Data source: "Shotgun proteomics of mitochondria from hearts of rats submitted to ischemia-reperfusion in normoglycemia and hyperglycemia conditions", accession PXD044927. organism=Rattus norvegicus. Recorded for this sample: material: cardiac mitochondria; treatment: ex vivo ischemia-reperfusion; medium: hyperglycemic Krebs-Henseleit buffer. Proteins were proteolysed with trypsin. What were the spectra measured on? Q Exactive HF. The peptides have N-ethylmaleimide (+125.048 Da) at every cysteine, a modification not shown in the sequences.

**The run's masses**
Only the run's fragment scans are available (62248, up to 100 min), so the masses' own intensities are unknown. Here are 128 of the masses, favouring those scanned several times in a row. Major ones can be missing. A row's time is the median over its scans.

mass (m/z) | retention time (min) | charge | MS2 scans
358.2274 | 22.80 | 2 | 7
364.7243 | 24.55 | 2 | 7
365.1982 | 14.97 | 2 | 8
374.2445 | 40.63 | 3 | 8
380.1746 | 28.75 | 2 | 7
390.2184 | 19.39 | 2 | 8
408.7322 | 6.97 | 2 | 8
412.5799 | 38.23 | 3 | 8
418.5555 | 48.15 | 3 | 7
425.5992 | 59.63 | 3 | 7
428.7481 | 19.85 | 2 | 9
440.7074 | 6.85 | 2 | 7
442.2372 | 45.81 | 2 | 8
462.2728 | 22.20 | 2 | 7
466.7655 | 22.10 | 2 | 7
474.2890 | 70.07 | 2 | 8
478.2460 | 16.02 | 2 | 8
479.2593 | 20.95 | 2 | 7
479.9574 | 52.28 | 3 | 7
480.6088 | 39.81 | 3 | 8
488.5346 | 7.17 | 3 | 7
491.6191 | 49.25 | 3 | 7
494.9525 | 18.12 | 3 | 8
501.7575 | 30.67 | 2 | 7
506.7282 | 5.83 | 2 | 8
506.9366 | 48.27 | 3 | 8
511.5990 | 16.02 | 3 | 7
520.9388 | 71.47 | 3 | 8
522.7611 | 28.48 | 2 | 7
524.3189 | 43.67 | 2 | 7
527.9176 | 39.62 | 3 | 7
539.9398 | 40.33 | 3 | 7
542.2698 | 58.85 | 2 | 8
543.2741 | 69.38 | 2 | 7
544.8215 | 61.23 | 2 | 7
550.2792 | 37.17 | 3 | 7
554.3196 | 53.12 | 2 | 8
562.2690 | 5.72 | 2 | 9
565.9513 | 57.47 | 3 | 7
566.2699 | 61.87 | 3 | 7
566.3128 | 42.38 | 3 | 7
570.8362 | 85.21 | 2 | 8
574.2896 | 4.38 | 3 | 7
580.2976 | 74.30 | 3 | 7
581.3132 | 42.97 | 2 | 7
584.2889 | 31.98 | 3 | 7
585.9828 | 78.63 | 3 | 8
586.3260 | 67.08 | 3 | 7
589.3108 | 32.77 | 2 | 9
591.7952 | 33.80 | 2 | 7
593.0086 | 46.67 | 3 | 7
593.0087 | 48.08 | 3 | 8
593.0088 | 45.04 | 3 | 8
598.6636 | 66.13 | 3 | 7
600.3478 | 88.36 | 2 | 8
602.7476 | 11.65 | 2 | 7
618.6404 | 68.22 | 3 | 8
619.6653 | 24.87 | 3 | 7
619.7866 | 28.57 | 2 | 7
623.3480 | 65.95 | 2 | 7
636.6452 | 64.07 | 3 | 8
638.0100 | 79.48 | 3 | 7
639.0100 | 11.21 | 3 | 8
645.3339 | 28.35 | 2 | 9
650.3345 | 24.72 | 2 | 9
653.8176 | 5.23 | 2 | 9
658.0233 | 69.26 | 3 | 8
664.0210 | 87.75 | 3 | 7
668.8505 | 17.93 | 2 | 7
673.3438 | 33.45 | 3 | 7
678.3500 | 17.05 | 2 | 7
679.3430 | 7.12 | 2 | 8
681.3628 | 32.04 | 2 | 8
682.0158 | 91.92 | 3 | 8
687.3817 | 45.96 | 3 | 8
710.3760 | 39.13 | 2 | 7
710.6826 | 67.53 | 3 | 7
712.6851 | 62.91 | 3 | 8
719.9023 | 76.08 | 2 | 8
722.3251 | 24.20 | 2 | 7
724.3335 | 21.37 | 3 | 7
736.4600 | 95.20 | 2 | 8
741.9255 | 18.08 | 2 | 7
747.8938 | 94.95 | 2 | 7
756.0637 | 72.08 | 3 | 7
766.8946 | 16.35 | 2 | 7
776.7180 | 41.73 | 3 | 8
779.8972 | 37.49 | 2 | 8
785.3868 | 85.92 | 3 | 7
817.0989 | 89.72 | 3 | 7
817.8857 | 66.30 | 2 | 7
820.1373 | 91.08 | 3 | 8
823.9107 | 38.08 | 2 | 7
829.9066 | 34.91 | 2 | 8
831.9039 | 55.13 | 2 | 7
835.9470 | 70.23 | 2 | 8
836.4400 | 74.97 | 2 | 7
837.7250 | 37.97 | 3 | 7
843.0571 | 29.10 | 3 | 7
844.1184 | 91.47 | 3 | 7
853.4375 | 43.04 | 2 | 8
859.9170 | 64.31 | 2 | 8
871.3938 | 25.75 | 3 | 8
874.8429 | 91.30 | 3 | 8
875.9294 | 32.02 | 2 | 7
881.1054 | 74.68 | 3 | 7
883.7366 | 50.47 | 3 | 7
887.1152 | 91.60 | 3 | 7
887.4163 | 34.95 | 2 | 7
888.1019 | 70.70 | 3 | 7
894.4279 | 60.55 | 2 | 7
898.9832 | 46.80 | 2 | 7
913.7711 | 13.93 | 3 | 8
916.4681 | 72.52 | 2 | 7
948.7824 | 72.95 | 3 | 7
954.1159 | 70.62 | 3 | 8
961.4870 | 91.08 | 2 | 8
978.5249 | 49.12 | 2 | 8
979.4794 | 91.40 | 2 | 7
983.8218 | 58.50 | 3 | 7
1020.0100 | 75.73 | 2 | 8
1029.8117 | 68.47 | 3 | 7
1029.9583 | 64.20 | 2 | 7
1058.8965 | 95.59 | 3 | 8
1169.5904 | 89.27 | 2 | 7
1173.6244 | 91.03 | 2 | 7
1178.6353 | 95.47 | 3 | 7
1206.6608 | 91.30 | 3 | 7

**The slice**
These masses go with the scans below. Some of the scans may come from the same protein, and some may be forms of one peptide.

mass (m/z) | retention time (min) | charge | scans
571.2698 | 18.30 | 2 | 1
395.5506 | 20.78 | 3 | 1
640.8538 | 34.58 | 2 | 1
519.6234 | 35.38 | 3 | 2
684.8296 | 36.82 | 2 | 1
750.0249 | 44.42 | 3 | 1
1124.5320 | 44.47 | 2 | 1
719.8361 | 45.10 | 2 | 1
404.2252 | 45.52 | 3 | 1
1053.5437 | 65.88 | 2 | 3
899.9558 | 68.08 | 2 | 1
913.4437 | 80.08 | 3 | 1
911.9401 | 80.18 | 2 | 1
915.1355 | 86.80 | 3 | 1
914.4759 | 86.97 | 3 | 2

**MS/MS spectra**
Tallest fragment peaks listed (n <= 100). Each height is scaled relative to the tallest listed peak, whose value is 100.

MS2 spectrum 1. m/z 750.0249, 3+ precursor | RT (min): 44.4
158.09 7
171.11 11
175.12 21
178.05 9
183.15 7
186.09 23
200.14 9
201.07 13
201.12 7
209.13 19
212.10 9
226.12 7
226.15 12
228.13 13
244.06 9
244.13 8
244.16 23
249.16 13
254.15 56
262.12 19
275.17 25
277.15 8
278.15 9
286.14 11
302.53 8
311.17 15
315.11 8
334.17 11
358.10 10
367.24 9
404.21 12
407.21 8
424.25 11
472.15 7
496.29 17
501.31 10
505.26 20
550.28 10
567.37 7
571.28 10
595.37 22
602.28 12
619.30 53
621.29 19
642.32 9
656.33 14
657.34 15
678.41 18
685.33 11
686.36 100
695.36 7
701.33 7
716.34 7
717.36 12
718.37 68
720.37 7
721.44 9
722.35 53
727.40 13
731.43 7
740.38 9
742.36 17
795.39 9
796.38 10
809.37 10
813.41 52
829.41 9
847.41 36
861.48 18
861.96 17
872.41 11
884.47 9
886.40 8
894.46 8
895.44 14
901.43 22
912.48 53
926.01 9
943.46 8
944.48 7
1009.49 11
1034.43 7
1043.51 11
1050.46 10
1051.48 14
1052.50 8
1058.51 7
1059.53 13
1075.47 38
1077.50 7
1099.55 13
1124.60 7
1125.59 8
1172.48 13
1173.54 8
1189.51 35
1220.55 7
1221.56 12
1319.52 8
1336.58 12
Best hit: VKEQQEAVFNCEVNTEGAK
Probability: 0.99
Source protein: Titin (Ttn, A0A8I5ZU83)
Marked peaks: y2-18 200.14, y2-17 201.12, y5-18(2+) 244.13, y3 275.17, y4 404.21, b7(2+) 407.21, NCE internal 472.15, y5 505.26, y6-17 602.28, y6 619.30, b11(2+) 701.33, y7 718.37, b6 742.36, b7-18 795.39, b7-17 796.38, y14-18(2+) 809.37, b7 813.41, y8-18 829.41, y8 847.41, b14(2+) 872.41, b8-18 894.46, b8-17 895.44, b8 912.48, b18(2+) 1051.48, b9 1059.53, y9 1075.47, y10-17 1172.48, y10 1189.51, y11 1336.58

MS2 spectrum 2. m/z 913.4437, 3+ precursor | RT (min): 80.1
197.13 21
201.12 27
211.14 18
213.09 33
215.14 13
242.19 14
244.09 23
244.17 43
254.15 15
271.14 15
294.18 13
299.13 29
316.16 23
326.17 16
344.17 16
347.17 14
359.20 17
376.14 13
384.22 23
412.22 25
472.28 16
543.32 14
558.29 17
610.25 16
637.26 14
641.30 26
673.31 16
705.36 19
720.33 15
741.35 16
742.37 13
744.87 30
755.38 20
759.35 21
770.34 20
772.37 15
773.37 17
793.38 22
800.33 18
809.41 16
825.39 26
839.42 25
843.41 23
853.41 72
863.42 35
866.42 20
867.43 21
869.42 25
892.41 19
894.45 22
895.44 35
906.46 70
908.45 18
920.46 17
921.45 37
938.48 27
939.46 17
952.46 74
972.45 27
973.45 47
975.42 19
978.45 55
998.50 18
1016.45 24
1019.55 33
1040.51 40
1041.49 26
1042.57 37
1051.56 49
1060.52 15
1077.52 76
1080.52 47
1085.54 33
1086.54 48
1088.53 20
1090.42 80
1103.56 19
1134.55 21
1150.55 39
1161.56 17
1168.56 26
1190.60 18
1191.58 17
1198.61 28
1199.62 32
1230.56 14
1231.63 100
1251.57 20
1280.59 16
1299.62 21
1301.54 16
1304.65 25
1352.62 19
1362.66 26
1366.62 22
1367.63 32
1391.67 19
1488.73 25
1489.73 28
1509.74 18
Best hit: TSDQDLVVDAGQPLTM(+15.99)VVPYDAYPK
Probability: 0.90
Source protein: Titin (Ttn, A0A8I5ZU83)
Marked peaks: y2 244.17, y11-18(2+) 641.30, b7-18 741.35, y13(2+) 755.38, b7 759.35, y15-17(2+) 839.42, y7 853.41, y8 952.46, b9 973.45, y9 1051.56, y11 1299.62, y13 1509.74
Likely interfering peptide: MGFPSNIVDSAAENMIK (2+, m/z 912.43): y6 705.36, y8 863.42, y9 978.45, y10 1077.52, y11 1190.60, y12 1304.65, y14 1488.73

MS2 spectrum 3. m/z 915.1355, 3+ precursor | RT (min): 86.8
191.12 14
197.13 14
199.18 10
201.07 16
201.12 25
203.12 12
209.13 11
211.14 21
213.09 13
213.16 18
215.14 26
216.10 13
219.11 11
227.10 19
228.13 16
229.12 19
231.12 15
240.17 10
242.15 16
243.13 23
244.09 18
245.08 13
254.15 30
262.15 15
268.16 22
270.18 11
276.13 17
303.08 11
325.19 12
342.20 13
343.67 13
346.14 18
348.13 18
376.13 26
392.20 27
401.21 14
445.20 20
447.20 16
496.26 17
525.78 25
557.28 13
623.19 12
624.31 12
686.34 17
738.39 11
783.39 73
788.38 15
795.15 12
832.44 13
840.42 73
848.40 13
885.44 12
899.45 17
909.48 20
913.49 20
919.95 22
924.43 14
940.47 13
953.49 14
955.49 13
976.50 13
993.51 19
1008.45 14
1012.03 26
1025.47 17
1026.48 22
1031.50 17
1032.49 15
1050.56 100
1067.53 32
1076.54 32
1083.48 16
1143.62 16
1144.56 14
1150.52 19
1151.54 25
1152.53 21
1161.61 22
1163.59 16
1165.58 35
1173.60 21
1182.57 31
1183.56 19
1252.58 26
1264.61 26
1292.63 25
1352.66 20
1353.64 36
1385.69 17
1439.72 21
Best hit: FGCGPPVEIGPILAVDPLGPPTSPER at M+3
Probability: 0.90
Source protein: Titin (Ttn, A0A8I5ZU83)
Marked peaks: IGP internal 268.16, VEI internal 342.20, y6(2+) 343.67, y7(2+) 392.20, y3 401.21, y10(2+) 525.78, y12-17(2+) 624.31, y6 686.34, y7 783.39, y8 840.42, y9 953.49, b9 1025.47, y10 1050.56, y11 1165.58, b12 1292.63

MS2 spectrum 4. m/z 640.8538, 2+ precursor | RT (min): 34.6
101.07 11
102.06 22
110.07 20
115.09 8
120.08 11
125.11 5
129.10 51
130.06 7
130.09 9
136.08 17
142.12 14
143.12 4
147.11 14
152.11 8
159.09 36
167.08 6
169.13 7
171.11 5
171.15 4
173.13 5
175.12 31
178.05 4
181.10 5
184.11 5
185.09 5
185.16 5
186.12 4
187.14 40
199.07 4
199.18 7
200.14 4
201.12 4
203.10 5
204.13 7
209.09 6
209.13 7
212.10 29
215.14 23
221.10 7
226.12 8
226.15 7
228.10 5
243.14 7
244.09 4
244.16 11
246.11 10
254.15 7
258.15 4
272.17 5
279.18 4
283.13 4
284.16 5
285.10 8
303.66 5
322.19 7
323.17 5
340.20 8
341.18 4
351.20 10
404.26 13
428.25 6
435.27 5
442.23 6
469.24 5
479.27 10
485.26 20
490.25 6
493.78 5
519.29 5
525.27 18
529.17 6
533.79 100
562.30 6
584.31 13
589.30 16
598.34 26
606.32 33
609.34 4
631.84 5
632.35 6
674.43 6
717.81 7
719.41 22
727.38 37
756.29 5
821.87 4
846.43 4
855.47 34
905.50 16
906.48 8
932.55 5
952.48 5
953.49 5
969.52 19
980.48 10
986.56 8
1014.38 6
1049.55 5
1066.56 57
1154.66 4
Best hit: LTPNKEYIFR
Probability: 0.99
Source protein: Titin (Ttn, A0A8I5ZU83)
Marked peaks: E immonium 102.06, F immonium 120.08, Y immonium 136.08, y1 175.12, PN-28 internal 184.11, a2 187.14, PN internal 212.10, b2 215.14, NK internal 243.14, y2 322.19, PNK internal 340.20, y6(2+) 428.25, y3 435.27, PNKE internal 469.24, y7(2+) 485.26, y8-17(2+) 525.27, y8(2+) 533.79, y9(2+) 584.31, y4 598.34, parent-18(2+) 631.84, parent-17(2+) 632.35, y5 727.38, b7 846.43, y6 855.47, y7-17 952.48, y7-17 13C 953.49, y7 969.52, y8-17 1049.55, y8 1066.56
Likely interfering peptide: M(+15.99)HEDINEEWISDKTR (3+, m/z 640.29): b2 285.10, y3 404.26, y4 519.29, b4 529.17, y5 606.32, y6 719.41, b8 1014.38

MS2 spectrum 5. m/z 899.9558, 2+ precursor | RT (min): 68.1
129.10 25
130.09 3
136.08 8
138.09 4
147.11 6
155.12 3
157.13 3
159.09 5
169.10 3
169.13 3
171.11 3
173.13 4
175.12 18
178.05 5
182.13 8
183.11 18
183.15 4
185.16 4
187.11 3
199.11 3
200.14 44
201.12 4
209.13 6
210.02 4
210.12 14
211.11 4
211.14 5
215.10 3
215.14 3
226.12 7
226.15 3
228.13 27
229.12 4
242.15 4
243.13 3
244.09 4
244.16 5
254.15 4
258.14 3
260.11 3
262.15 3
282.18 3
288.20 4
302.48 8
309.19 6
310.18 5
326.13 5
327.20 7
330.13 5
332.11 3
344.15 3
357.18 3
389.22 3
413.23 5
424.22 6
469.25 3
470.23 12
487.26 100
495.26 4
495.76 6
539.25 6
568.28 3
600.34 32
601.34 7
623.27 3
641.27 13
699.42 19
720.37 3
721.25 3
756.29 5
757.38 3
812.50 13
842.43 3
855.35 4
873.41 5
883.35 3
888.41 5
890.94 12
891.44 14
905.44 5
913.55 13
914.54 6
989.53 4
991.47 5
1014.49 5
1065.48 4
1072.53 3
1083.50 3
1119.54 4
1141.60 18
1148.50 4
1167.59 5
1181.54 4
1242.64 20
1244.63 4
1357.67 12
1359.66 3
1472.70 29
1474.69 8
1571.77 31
Best hit: QVVDDTCTLVIPQSR
Probability: 0.99
Source protein: Titin (Ttn, A0A8I5ZU83)
Marked peaks: y1 175.12, IP-28 internal 183.15, VD-28 internal 187.11, a2 200.14, b2-18 210.12, b2-17 211.11, IP internal 211.14, VD internal 215.10, TL internal 215.14, PQ internal 226.12, b2 228.13, y2 262.15, b3-18 309.19, b3-17 310.18, b3 327.20, VDD internal 330.13, DDT internal 332.11, b4-18 424.22, y4-18 469.25, y4-17 470.23, y4 487.26, b5-18 539.25, y5 600.34, b6-17 641.27, y6 699.42, y7 812.50, parent-18(2+) 890.94, parent-17(2+) 891.44, y8 913.55, y9 1141.60, b10-18 1181.54, y10 1242.64, y11 1357.67, y12 1472.70, y13 1571.77

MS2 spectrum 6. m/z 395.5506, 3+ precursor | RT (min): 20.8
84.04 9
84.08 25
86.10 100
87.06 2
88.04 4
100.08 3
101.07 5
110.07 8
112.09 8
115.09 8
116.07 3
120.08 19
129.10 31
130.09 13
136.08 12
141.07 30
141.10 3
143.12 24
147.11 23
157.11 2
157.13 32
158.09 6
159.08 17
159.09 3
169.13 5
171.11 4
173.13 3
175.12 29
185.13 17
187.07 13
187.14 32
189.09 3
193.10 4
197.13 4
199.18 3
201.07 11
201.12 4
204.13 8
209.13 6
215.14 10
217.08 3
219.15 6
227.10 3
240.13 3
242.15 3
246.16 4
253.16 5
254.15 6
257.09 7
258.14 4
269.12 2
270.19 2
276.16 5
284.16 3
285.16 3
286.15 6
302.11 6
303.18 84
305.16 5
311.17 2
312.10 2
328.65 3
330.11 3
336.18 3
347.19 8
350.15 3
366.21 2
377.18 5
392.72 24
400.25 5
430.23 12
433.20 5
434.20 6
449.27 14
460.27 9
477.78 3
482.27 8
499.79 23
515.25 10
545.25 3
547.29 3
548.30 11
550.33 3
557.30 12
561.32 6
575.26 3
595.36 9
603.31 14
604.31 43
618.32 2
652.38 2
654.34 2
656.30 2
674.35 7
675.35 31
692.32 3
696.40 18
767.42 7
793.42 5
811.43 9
Best hit: ADTLLRPDQR
Probability: 0.99
Source protein: Titin (Ttn, A0A8I5ZU83)
Marked peaks: Q-17 immonium 84.04, L/I immonium 86.10, D immonium 88.04, Q immonium 101.07, R-17 immonium 112.09, y1-18 157.11, y1-17 158.09, a2 159.08, y1 175.12, b2 187.07, y2-18 285.16, y2-17 286.15, y2 303.18, y5(2+) 336.18, y6(2+) 392.72, y7(2+) 449.27, LRPD internal 482.27, y8(2+) 499.79, y4 515.25, y9-18(2+) 548.30, y9(2+) 557.30, b6-18 652.38, y5-17 654.34, y6-17 767.42

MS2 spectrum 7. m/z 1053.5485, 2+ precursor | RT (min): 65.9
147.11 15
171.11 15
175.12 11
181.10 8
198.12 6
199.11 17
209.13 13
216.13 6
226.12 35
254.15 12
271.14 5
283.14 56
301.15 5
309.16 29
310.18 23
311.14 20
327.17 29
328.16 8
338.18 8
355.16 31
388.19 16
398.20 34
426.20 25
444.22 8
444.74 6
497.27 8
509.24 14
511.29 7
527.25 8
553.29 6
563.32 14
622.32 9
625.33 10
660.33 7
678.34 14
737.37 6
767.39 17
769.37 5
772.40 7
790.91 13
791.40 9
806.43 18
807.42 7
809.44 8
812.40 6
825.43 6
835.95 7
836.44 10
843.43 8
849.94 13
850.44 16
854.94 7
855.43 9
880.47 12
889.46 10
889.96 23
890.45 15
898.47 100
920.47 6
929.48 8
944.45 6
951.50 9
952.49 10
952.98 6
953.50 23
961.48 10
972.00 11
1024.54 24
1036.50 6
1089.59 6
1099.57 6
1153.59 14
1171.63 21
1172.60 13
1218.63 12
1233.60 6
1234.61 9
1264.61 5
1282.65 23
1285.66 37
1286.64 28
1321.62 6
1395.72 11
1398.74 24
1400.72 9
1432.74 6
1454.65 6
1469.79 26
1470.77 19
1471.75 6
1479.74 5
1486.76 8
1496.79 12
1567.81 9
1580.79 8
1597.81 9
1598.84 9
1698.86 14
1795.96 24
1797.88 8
Best hit: ALPQEATIETTAISSSM(+15.99)VIK
Probability: 0.90
Source protein: Titin (Ttn, A0A8I5ZU83)
Marked peaks: y1 147.11, y7 767.39, b8-18 806.43, b8-17 807.42, y8 880.47, y9 951.50, y18-18(2+) 952.49, y18-17(2+) 952.98, b9 953.50, y18(2+) 961.48, y11 1153.59, y12-18 1264.61, y12 1282.65, y13 1395.72, y14-17 1479.74, y14 1496.79, y15 1567.81

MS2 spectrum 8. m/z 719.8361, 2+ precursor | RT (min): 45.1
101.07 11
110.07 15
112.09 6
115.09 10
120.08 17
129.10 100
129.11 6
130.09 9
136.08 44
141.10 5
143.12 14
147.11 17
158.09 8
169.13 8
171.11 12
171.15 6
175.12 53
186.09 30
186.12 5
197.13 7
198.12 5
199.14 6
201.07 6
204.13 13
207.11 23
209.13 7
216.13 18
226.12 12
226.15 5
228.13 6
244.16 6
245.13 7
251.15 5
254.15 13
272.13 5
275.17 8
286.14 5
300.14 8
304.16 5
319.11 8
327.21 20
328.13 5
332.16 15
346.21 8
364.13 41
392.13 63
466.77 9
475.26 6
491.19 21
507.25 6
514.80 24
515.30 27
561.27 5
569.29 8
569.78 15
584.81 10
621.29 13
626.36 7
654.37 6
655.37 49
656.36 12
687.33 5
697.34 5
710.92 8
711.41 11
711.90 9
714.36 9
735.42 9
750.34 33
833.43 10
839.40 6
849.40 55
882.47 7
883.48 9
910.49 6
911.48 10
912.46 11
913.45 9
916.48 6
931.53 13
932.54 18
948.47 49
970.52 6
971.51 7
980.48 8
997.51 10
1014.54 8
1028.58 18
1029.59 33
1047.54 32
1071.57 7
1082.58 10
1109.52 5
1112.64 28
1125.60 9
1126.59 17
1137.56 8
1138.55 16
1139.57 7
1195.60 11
Best hit: YCVVVENSTGSR
Probability: 0.99
Source protein: Titin (Ttn, A0A8I5ZU83)
Marked peaks: R-17 immonium 112.09, R immonium 129.11, Y immonium 136.08, y1-17 158.09, y1 175.12, a2 364.13, b2 392.13, b3 491.19, y5 507.25, y6 621.29, y7 750.34, y8 849.40, y9 948.47, y10 1047.54
Likely interfering peptide: DRPFPTPVSKPPVFLGKDR (3+, m/z 718.40): b2 272.13, b6 714.36, y8 931.53, b9 997.51, y9 1028.58, b10 1125.60

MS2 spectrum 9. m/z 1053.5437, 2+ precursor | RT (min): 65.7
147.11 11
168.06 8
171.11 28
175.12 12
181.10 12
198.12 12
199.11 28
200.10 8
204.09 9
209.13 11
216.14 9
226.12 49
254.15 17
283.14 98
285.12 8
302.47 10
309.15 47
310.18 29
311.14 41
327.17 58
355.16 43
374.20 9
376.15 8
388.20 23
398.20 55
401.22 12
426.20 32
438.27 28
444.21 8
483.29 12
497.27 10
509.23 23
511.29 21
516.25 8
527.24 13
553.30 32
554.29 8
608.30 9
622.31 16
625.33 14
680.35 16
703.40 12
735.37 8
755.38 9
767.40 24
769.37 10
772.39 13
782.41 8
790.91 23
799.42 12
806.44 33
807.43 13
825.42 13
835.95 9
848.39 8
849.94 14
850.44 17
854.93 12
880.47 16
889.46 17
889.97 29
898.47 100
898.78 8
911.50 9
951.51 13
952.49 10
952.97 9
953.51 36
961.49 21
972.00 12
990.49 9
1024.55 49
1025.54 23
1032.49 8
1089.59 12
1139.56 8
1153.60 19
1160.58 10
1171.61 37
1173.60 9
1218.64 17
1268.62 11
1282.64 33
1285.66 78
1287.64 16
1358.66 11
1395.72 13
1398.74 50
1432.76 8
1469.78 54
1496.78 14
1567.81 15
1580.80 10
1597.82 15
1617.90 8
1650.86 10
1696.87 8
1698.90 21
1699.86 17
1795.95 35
The same precursor as scan 7 and at about the same time. The peaks in common include that scan's y8, y9, y11, y12, y13, y14, y15 and y18(2+).
Best hit: ALPQEATIETTAISSSM(+15.99)VIK
Probability: 0.90
Source protein: Titin (Ttn, A0A8I5ZU83)
Marked peaks: y1 147.11, y6 680.35, y7-64 703.40, y7 767.40, b8-18 806.44, b8-17 807.43, y8 880.47, y9 951.51, y18-18(2+) 952.49, y18-17(2+) 952.97, b9 953.51, y18(2+) 961.49, y11 1153.60, y12-64 1218.64, y12 1282.64, y13 1395.72, y14 1496.78, y15 1567.81, y16 1696.87

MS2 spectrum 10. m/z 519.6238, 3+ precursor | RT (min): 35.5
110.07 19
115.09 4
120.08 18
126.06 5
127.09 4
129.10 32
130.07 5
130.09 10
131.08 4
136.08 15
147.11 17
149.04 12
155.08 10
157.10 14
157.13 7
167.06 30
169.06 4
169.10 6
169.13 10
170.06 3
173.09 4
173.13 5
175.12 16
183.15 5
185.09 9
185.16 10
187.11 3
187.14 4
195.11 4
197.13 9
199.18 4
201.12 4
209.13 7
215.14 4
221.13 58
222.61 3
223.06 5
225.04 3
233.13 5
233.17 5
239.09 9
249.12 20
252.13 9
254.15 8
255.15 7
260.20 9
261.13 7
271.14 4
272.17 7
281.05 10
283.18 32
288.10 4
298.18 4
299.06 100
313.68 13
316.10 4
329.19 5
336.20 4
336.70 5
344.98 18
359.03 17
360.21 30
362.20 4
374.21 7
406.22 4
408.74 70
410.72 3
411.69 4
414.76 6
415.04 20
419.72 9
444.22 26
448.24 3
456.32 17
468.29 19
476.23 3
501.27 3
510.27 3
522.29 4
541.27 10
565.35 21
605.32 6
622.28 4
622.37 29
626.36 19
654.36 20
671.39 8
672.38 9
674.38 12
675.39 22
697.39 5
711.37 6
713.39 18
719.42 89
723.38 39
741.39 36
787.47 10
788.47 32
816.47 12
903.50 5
Best hit: TARDPISPPGPPVPR
Probability: 0.99
Source protein: Titin (Ttn, A0A8I5ZU83)
Marked peaks: b2-18 155.08, b2 173.09, y1 175.12, b4(2+) 222.61, PPG internal 252.13, y2-17 255.15, b5(2+) 271.14, y2 272.17, y5(2+) 283.18, PIS internal 298.18, b3 329.19, y7(2+) 360.21, y8(2+) 408.74, b8-18(2+) 410.72, b8(2+) 419.72, b4 444.22, y4 468.29, b5 541.27, y5 565.35, y6 622.37, a6 626.36, b6 654.36, a7 713.39, y7 719.42, b7-18 723.38, b7 741.39, y8 816.47, y9 903.50

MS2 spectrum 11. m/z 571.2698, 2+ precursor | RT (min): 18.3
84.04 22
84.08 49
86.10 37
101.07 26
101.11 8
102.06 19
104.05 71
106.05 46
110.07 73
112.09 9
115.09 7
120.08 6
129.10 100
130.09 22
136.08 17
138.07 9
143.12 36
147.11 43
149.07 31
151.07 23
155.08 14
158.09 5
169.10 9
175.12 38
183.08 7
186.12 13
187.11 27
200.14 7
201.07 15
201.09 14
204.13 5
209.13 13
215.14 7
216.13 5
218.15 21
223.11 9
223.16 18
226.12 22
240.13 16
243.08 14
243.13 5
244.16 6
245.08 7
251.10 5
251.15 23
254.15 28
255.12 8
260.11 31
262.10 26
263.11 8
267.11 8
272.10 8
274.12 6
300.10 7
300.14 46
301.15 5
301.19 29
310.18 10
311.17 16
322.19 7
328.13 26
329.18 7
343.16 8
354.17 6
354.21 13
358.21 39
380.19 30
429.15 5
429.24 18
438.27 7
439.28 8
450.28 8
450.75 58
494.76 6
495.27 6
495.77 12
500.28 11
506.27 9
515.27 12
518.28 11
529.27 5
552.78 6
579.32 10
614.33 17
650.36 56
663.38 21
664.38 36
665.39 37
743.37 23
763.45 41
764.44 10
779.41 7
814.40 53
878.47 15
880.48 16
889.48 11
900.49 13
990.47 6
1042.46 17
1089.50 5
Best hit: VCAENAAGPGK
Probability: 0.99
Source protein: Titin (Ttn, A0A8I5ZU83)
Marked peaks: E-18 immonium 84.04, K-17 immonium 84.08, K immonium 101.11, E immonium 102.06, y1-18 129.10, y1-17 130.09, y1 147.11, y2-18 186.12, y2-17 187.11, y2 204.13, a2 300.14, y3 301.19, b2 328.13, y4 358.21, y5 429.24, y6 500.28, y7 614.33, y8 743.37, y9 814.40, y10 1042.46
Likely interfering peptide: LEHLAEKFR (2+, m/z 571.82): y1 175.12, b2 243.13, y2 322.19, b3 380.19, y3 450.28, y4 579.32, y5 650.36, y6 763.45

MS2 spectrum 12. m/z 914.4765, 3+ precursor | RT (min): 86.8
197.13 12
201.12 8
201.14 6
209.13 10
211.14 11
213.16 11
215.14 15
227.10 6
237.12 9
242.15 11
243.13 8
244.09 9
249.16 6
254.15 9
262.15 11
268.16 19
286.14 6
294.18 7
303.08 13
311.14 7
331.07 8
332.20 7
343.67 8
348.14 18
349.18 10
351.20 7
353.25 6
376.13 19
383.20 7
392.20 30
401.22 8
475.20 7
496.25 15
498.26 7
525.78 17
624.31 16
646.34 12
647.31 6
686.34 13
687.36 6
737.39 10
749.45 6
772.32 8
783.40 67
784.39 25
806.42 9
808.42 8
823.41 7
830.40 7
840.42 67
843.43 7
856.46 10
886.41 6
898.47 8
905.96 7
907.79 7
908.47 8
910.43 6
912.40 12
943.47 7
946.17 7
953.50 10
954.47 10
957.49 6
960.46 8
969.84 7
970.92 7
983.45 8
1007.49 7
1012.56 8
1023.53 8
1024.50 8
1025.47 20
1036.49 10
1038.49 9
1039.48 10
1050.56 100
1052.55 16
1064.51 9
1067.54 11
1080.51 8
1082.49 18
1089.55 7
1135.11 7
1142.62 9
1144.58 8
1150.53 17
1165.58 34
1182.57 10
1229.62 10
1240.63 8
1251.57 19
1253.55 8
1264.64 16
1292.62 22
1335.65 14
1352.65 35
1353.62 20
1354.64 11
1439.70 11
Best hit: FGCGPPVEIGPILAVDPLGPPTSPER at M+1
Probability: 0.90
Source protein: Titin (Ttn, A0A8I5ZU83)
Marked peaks: IGP internal 268.16, y5-18(2+) 286.14, PPV internal 294.18, y6(2+) 343.67, GPPV internal 351.20, y3-18 383.20, y7(2+) 392.20, y3 401.22, y10(2+) 525.78, y12-17(2+) 624.31, y6 686.34, y7 783.40, y8 840.42, parent-17(3+) 908.47, b8 912.40, y9 953.50, b9 1025.47, y10 1050.56, b10 1082.49, y11 1165.58, y12 1264.64, b12 1292.62

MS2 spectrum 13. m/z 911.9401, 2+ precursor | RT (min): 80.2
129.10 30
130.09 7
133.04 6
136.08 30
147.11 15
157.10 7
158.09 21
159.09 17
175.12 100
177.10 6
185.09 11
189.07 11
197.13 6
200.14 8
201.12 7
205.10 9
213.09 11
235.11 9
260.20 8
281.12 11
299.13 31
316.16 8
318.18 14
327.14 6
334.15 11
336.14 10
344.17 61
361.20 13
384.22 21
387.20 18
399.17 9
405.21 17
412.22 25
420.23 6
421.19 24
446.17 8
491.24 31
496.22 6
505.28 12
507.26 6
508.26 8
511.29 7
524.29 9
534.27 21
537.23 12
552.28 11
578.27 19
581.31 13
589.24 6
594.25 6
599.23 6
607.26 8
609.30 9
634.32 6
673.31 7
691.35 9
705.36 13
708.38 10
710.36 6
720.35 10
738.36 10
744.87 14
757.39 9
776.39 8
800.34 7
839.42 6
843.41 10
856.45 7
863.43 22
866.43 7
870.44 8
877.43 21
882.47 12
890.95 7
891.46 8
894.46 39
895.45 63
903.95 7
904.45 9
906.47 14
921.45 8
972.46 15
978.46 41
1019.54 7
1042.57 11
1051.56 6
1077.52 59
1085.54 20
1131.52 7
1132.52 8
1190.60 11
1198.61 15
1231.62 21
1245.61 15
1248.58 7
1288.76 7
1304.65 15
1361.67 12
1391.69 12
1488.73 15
Best hit: SDTGTYIIEAVNVCGR
Probability: 0.90
Source protein: Titin (Ttn, A0A8I5ZU83)
Marked peaks: Y immonium 136.08, y1-17 158.09, y1 175.12, y9-18(2+) 534.27, y5 673.31, y7 843.41, y8 972.46, y9 1085.54, y10 1198.61, y11 1361.67
Likely interfering peptide: MGFPSNIVDSAAENMIK (2+, m/z 912.43): y1 147.11, b2 189.07, y2 260.20, b3 336.14, y4 505.28, y5 634.32, y6 705.36, y7 776.39, y8 863.43, y9 978.46, y10 1077.52, y11 1190.60, y12 1304.65, y14 1488.73

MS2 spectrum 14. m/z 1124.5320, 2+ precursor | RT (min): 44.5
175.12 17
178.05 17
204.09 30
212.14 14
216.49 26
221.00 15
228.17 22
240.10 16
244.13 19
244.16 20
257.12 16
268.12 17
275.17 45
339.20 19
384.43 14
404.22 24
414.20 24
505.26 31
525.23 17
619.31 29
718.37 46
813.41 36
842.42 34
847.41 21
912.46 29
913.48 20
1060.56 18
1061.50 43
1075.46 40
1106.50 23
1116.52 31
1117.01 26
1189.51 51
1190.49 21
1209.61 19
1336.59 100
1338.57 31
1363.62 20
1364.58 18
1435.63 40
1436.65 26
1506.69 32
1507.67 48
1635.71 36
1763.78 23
Same neutral mass as scan 1, in a different charge state and at about the same time. The peaks in common include scan 1's y4, y5, y6, y7, y8, y9, y10 and y11.
Best hit: VKEQQEAVFNCEVNTEGAK
Probability: 0.99
Source protein: Titin (Ttn, A0A8I5ZU83)
Marked peaks: b2 228.17, QQ internal 257.12, y3 275.17, b3-18 339.20, y4 404.22, y5 505.26, y6 619.31, y7 718.37, b7 813.41, y8 847.41, b8 912.46, y9 1075.46, y10 1189.51, y11 1336.59, y12 1435.63, y13 1506.69, y14 1635.71, y15 1763.78

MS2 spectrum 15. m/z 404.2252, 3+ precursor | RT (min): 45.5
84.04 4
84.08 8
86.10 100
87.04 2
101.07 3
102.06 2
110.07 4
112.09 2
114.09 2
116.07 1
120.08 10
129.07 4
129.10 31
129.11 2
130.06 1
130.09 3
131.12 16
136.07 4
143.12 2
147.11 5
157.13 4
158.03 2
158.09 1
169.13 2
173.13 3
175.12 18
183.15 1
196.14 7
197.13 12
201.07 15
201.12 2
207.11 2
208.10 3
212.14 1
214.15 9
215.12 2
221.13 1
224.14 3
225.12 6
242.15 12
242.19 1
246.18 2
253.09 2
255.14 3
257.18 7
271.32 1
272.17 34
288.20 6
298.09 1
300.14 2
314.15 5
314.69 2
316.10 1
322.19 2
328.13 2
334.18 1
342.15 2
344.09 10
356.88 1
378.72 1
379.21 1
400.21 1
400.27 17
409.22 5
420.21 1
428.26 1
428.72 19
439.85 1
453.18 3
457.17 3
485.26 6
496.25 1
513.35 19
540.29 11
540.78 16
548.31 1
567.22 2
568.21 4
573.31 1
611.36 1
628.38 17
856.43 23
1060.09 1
Best hit: LQICDIKPR
Probability: 0.99
Source protein: Titin (Ttn, A0A8I5ZU83)
Marked peaks: Q-17 immonium 84.04, K-17 immonium 84.08, L/I immonium 86.10, Q immonium 101.07, R-17 immonium 112.09, R immonium 129.11, y1-17 158.09, y1 175.12, a2 214.15, b2-18 224.14, b2-17 225.12, b2 242.15, IK internal 242.19, y2-17 255.14, y4(2+) 257.18, y2 272.17, IC-28 internal 314.15, y5(2+) 314.69, CD-28 internal 316.10, IC internal 342.15, CD internal 344.09, y3 400.27, y6-17(2+) 420.21, y6(2+) 428.72, ICD internal 457.17, y7(2+) 485.26, y4 513.35, y8-18(2+) 540.29, y8-17(2+) 540.78, y5 628.38, y6 856.43

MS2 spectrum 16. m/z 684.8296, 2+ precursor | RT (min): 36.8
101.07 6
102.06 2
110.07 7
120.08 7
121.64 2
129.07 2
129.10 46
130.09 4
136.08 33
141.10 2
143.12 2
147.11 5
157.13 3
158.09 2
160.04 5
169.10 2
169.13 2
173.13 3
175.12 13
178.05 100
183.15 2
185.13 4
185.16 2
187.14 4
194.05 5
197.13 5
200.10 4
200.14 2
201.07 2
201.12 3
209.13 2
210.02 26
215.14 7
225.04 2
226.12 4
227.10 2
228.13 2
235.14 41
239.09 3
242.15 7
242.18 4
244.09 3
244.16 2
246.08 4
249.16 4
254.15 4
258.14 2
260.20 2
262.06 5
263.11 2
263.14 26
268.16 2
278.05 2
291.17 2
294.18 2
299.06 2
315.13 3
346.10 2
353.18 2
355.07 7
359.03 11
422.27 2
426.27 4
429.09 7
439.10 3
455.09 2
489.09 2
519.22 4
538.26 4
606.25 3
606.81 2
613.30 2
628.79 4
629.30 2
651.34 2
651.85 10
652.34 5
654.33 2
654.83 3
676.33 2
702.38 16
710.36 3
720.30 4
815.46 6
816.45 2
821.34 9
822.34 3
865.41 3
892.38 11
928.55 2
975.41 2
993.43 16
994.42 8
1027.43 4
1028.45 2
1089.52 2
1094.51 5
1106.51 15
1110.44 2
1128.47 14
Best hit: YVITATNSCGSK
Probability: 0.99
Source protein: Titin (Ttn, A0A8I5ZU83)
Marked peaks: y1-18 129.10, y1-17 130.09, Y immonium 136.08, y1 147.11, a2 235.14, b2 263.14, y3 291.17, y4 519.22, y5 606.25, y6 720.30, y7 821.34, y8 892.38, y9-18 975.41, y9 993.43, y10 1106.51

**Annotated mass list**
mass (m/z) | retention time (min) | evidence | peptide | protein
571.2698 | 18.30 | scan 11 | VCAENAAGPGK | Ttn
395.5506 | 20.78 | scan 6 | ADTLLRPDQR | Ttn
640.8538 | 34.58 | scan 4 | LTPNKEYIFR | Ttn
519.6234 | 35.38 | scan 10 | TARDPISPPGPPVPR | Ttn
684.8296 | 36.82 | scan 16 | YVITATNSCGSK | Ttn
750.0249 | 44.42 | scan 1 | VKEQQEAVFNCEVNTEGAK | Ttn
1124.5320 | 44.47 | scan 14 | VKEQQEAVFNCEVNTEGAK | Ttn
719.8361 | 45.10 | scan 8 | YCVVVENSTGSR | Ttn
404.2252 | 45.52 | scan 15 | LQICDIKPR | Ttn
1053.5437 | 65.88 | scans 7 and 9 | ALPQEATIETTAISSSM(+15.99)VIK | Ttn
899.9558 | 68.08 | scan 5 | QVVDDTCTLVIPQSR | Ttn
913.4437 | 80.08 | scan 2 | TSDQDLVVDAGQPLTM(+15.99)VVPYDAYPK | Ttn
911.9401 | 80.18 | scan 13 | SDTGTYIIEAVNVCGR | Ttn
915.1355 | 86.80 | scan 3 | FGCGPPVEIGPILAVDPLGPPTSPER at M+3 | Ttn
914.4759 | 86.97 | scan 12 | FGCGPPVEIGPILAVDPLGPPTSPER at M+1 | Ttn

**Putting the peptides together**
- Scans 1, 2, 3, 4, 5, 6, 7, 8, 9, 10, 11, 12, 13, 14, 15 and 16: 13 peptides of Titin (Ttn, A0A8I5ZU83). These scans cover residues 6107-6125, 6424-6432, 6460-6484, 7183-7192, 7212-7227, 7303-7312, 8432-8442, 8451-8465, 8630-8641, 8731-8756, 9629-9643, 10020-10039 and 10345-10356 of its 26931 residues.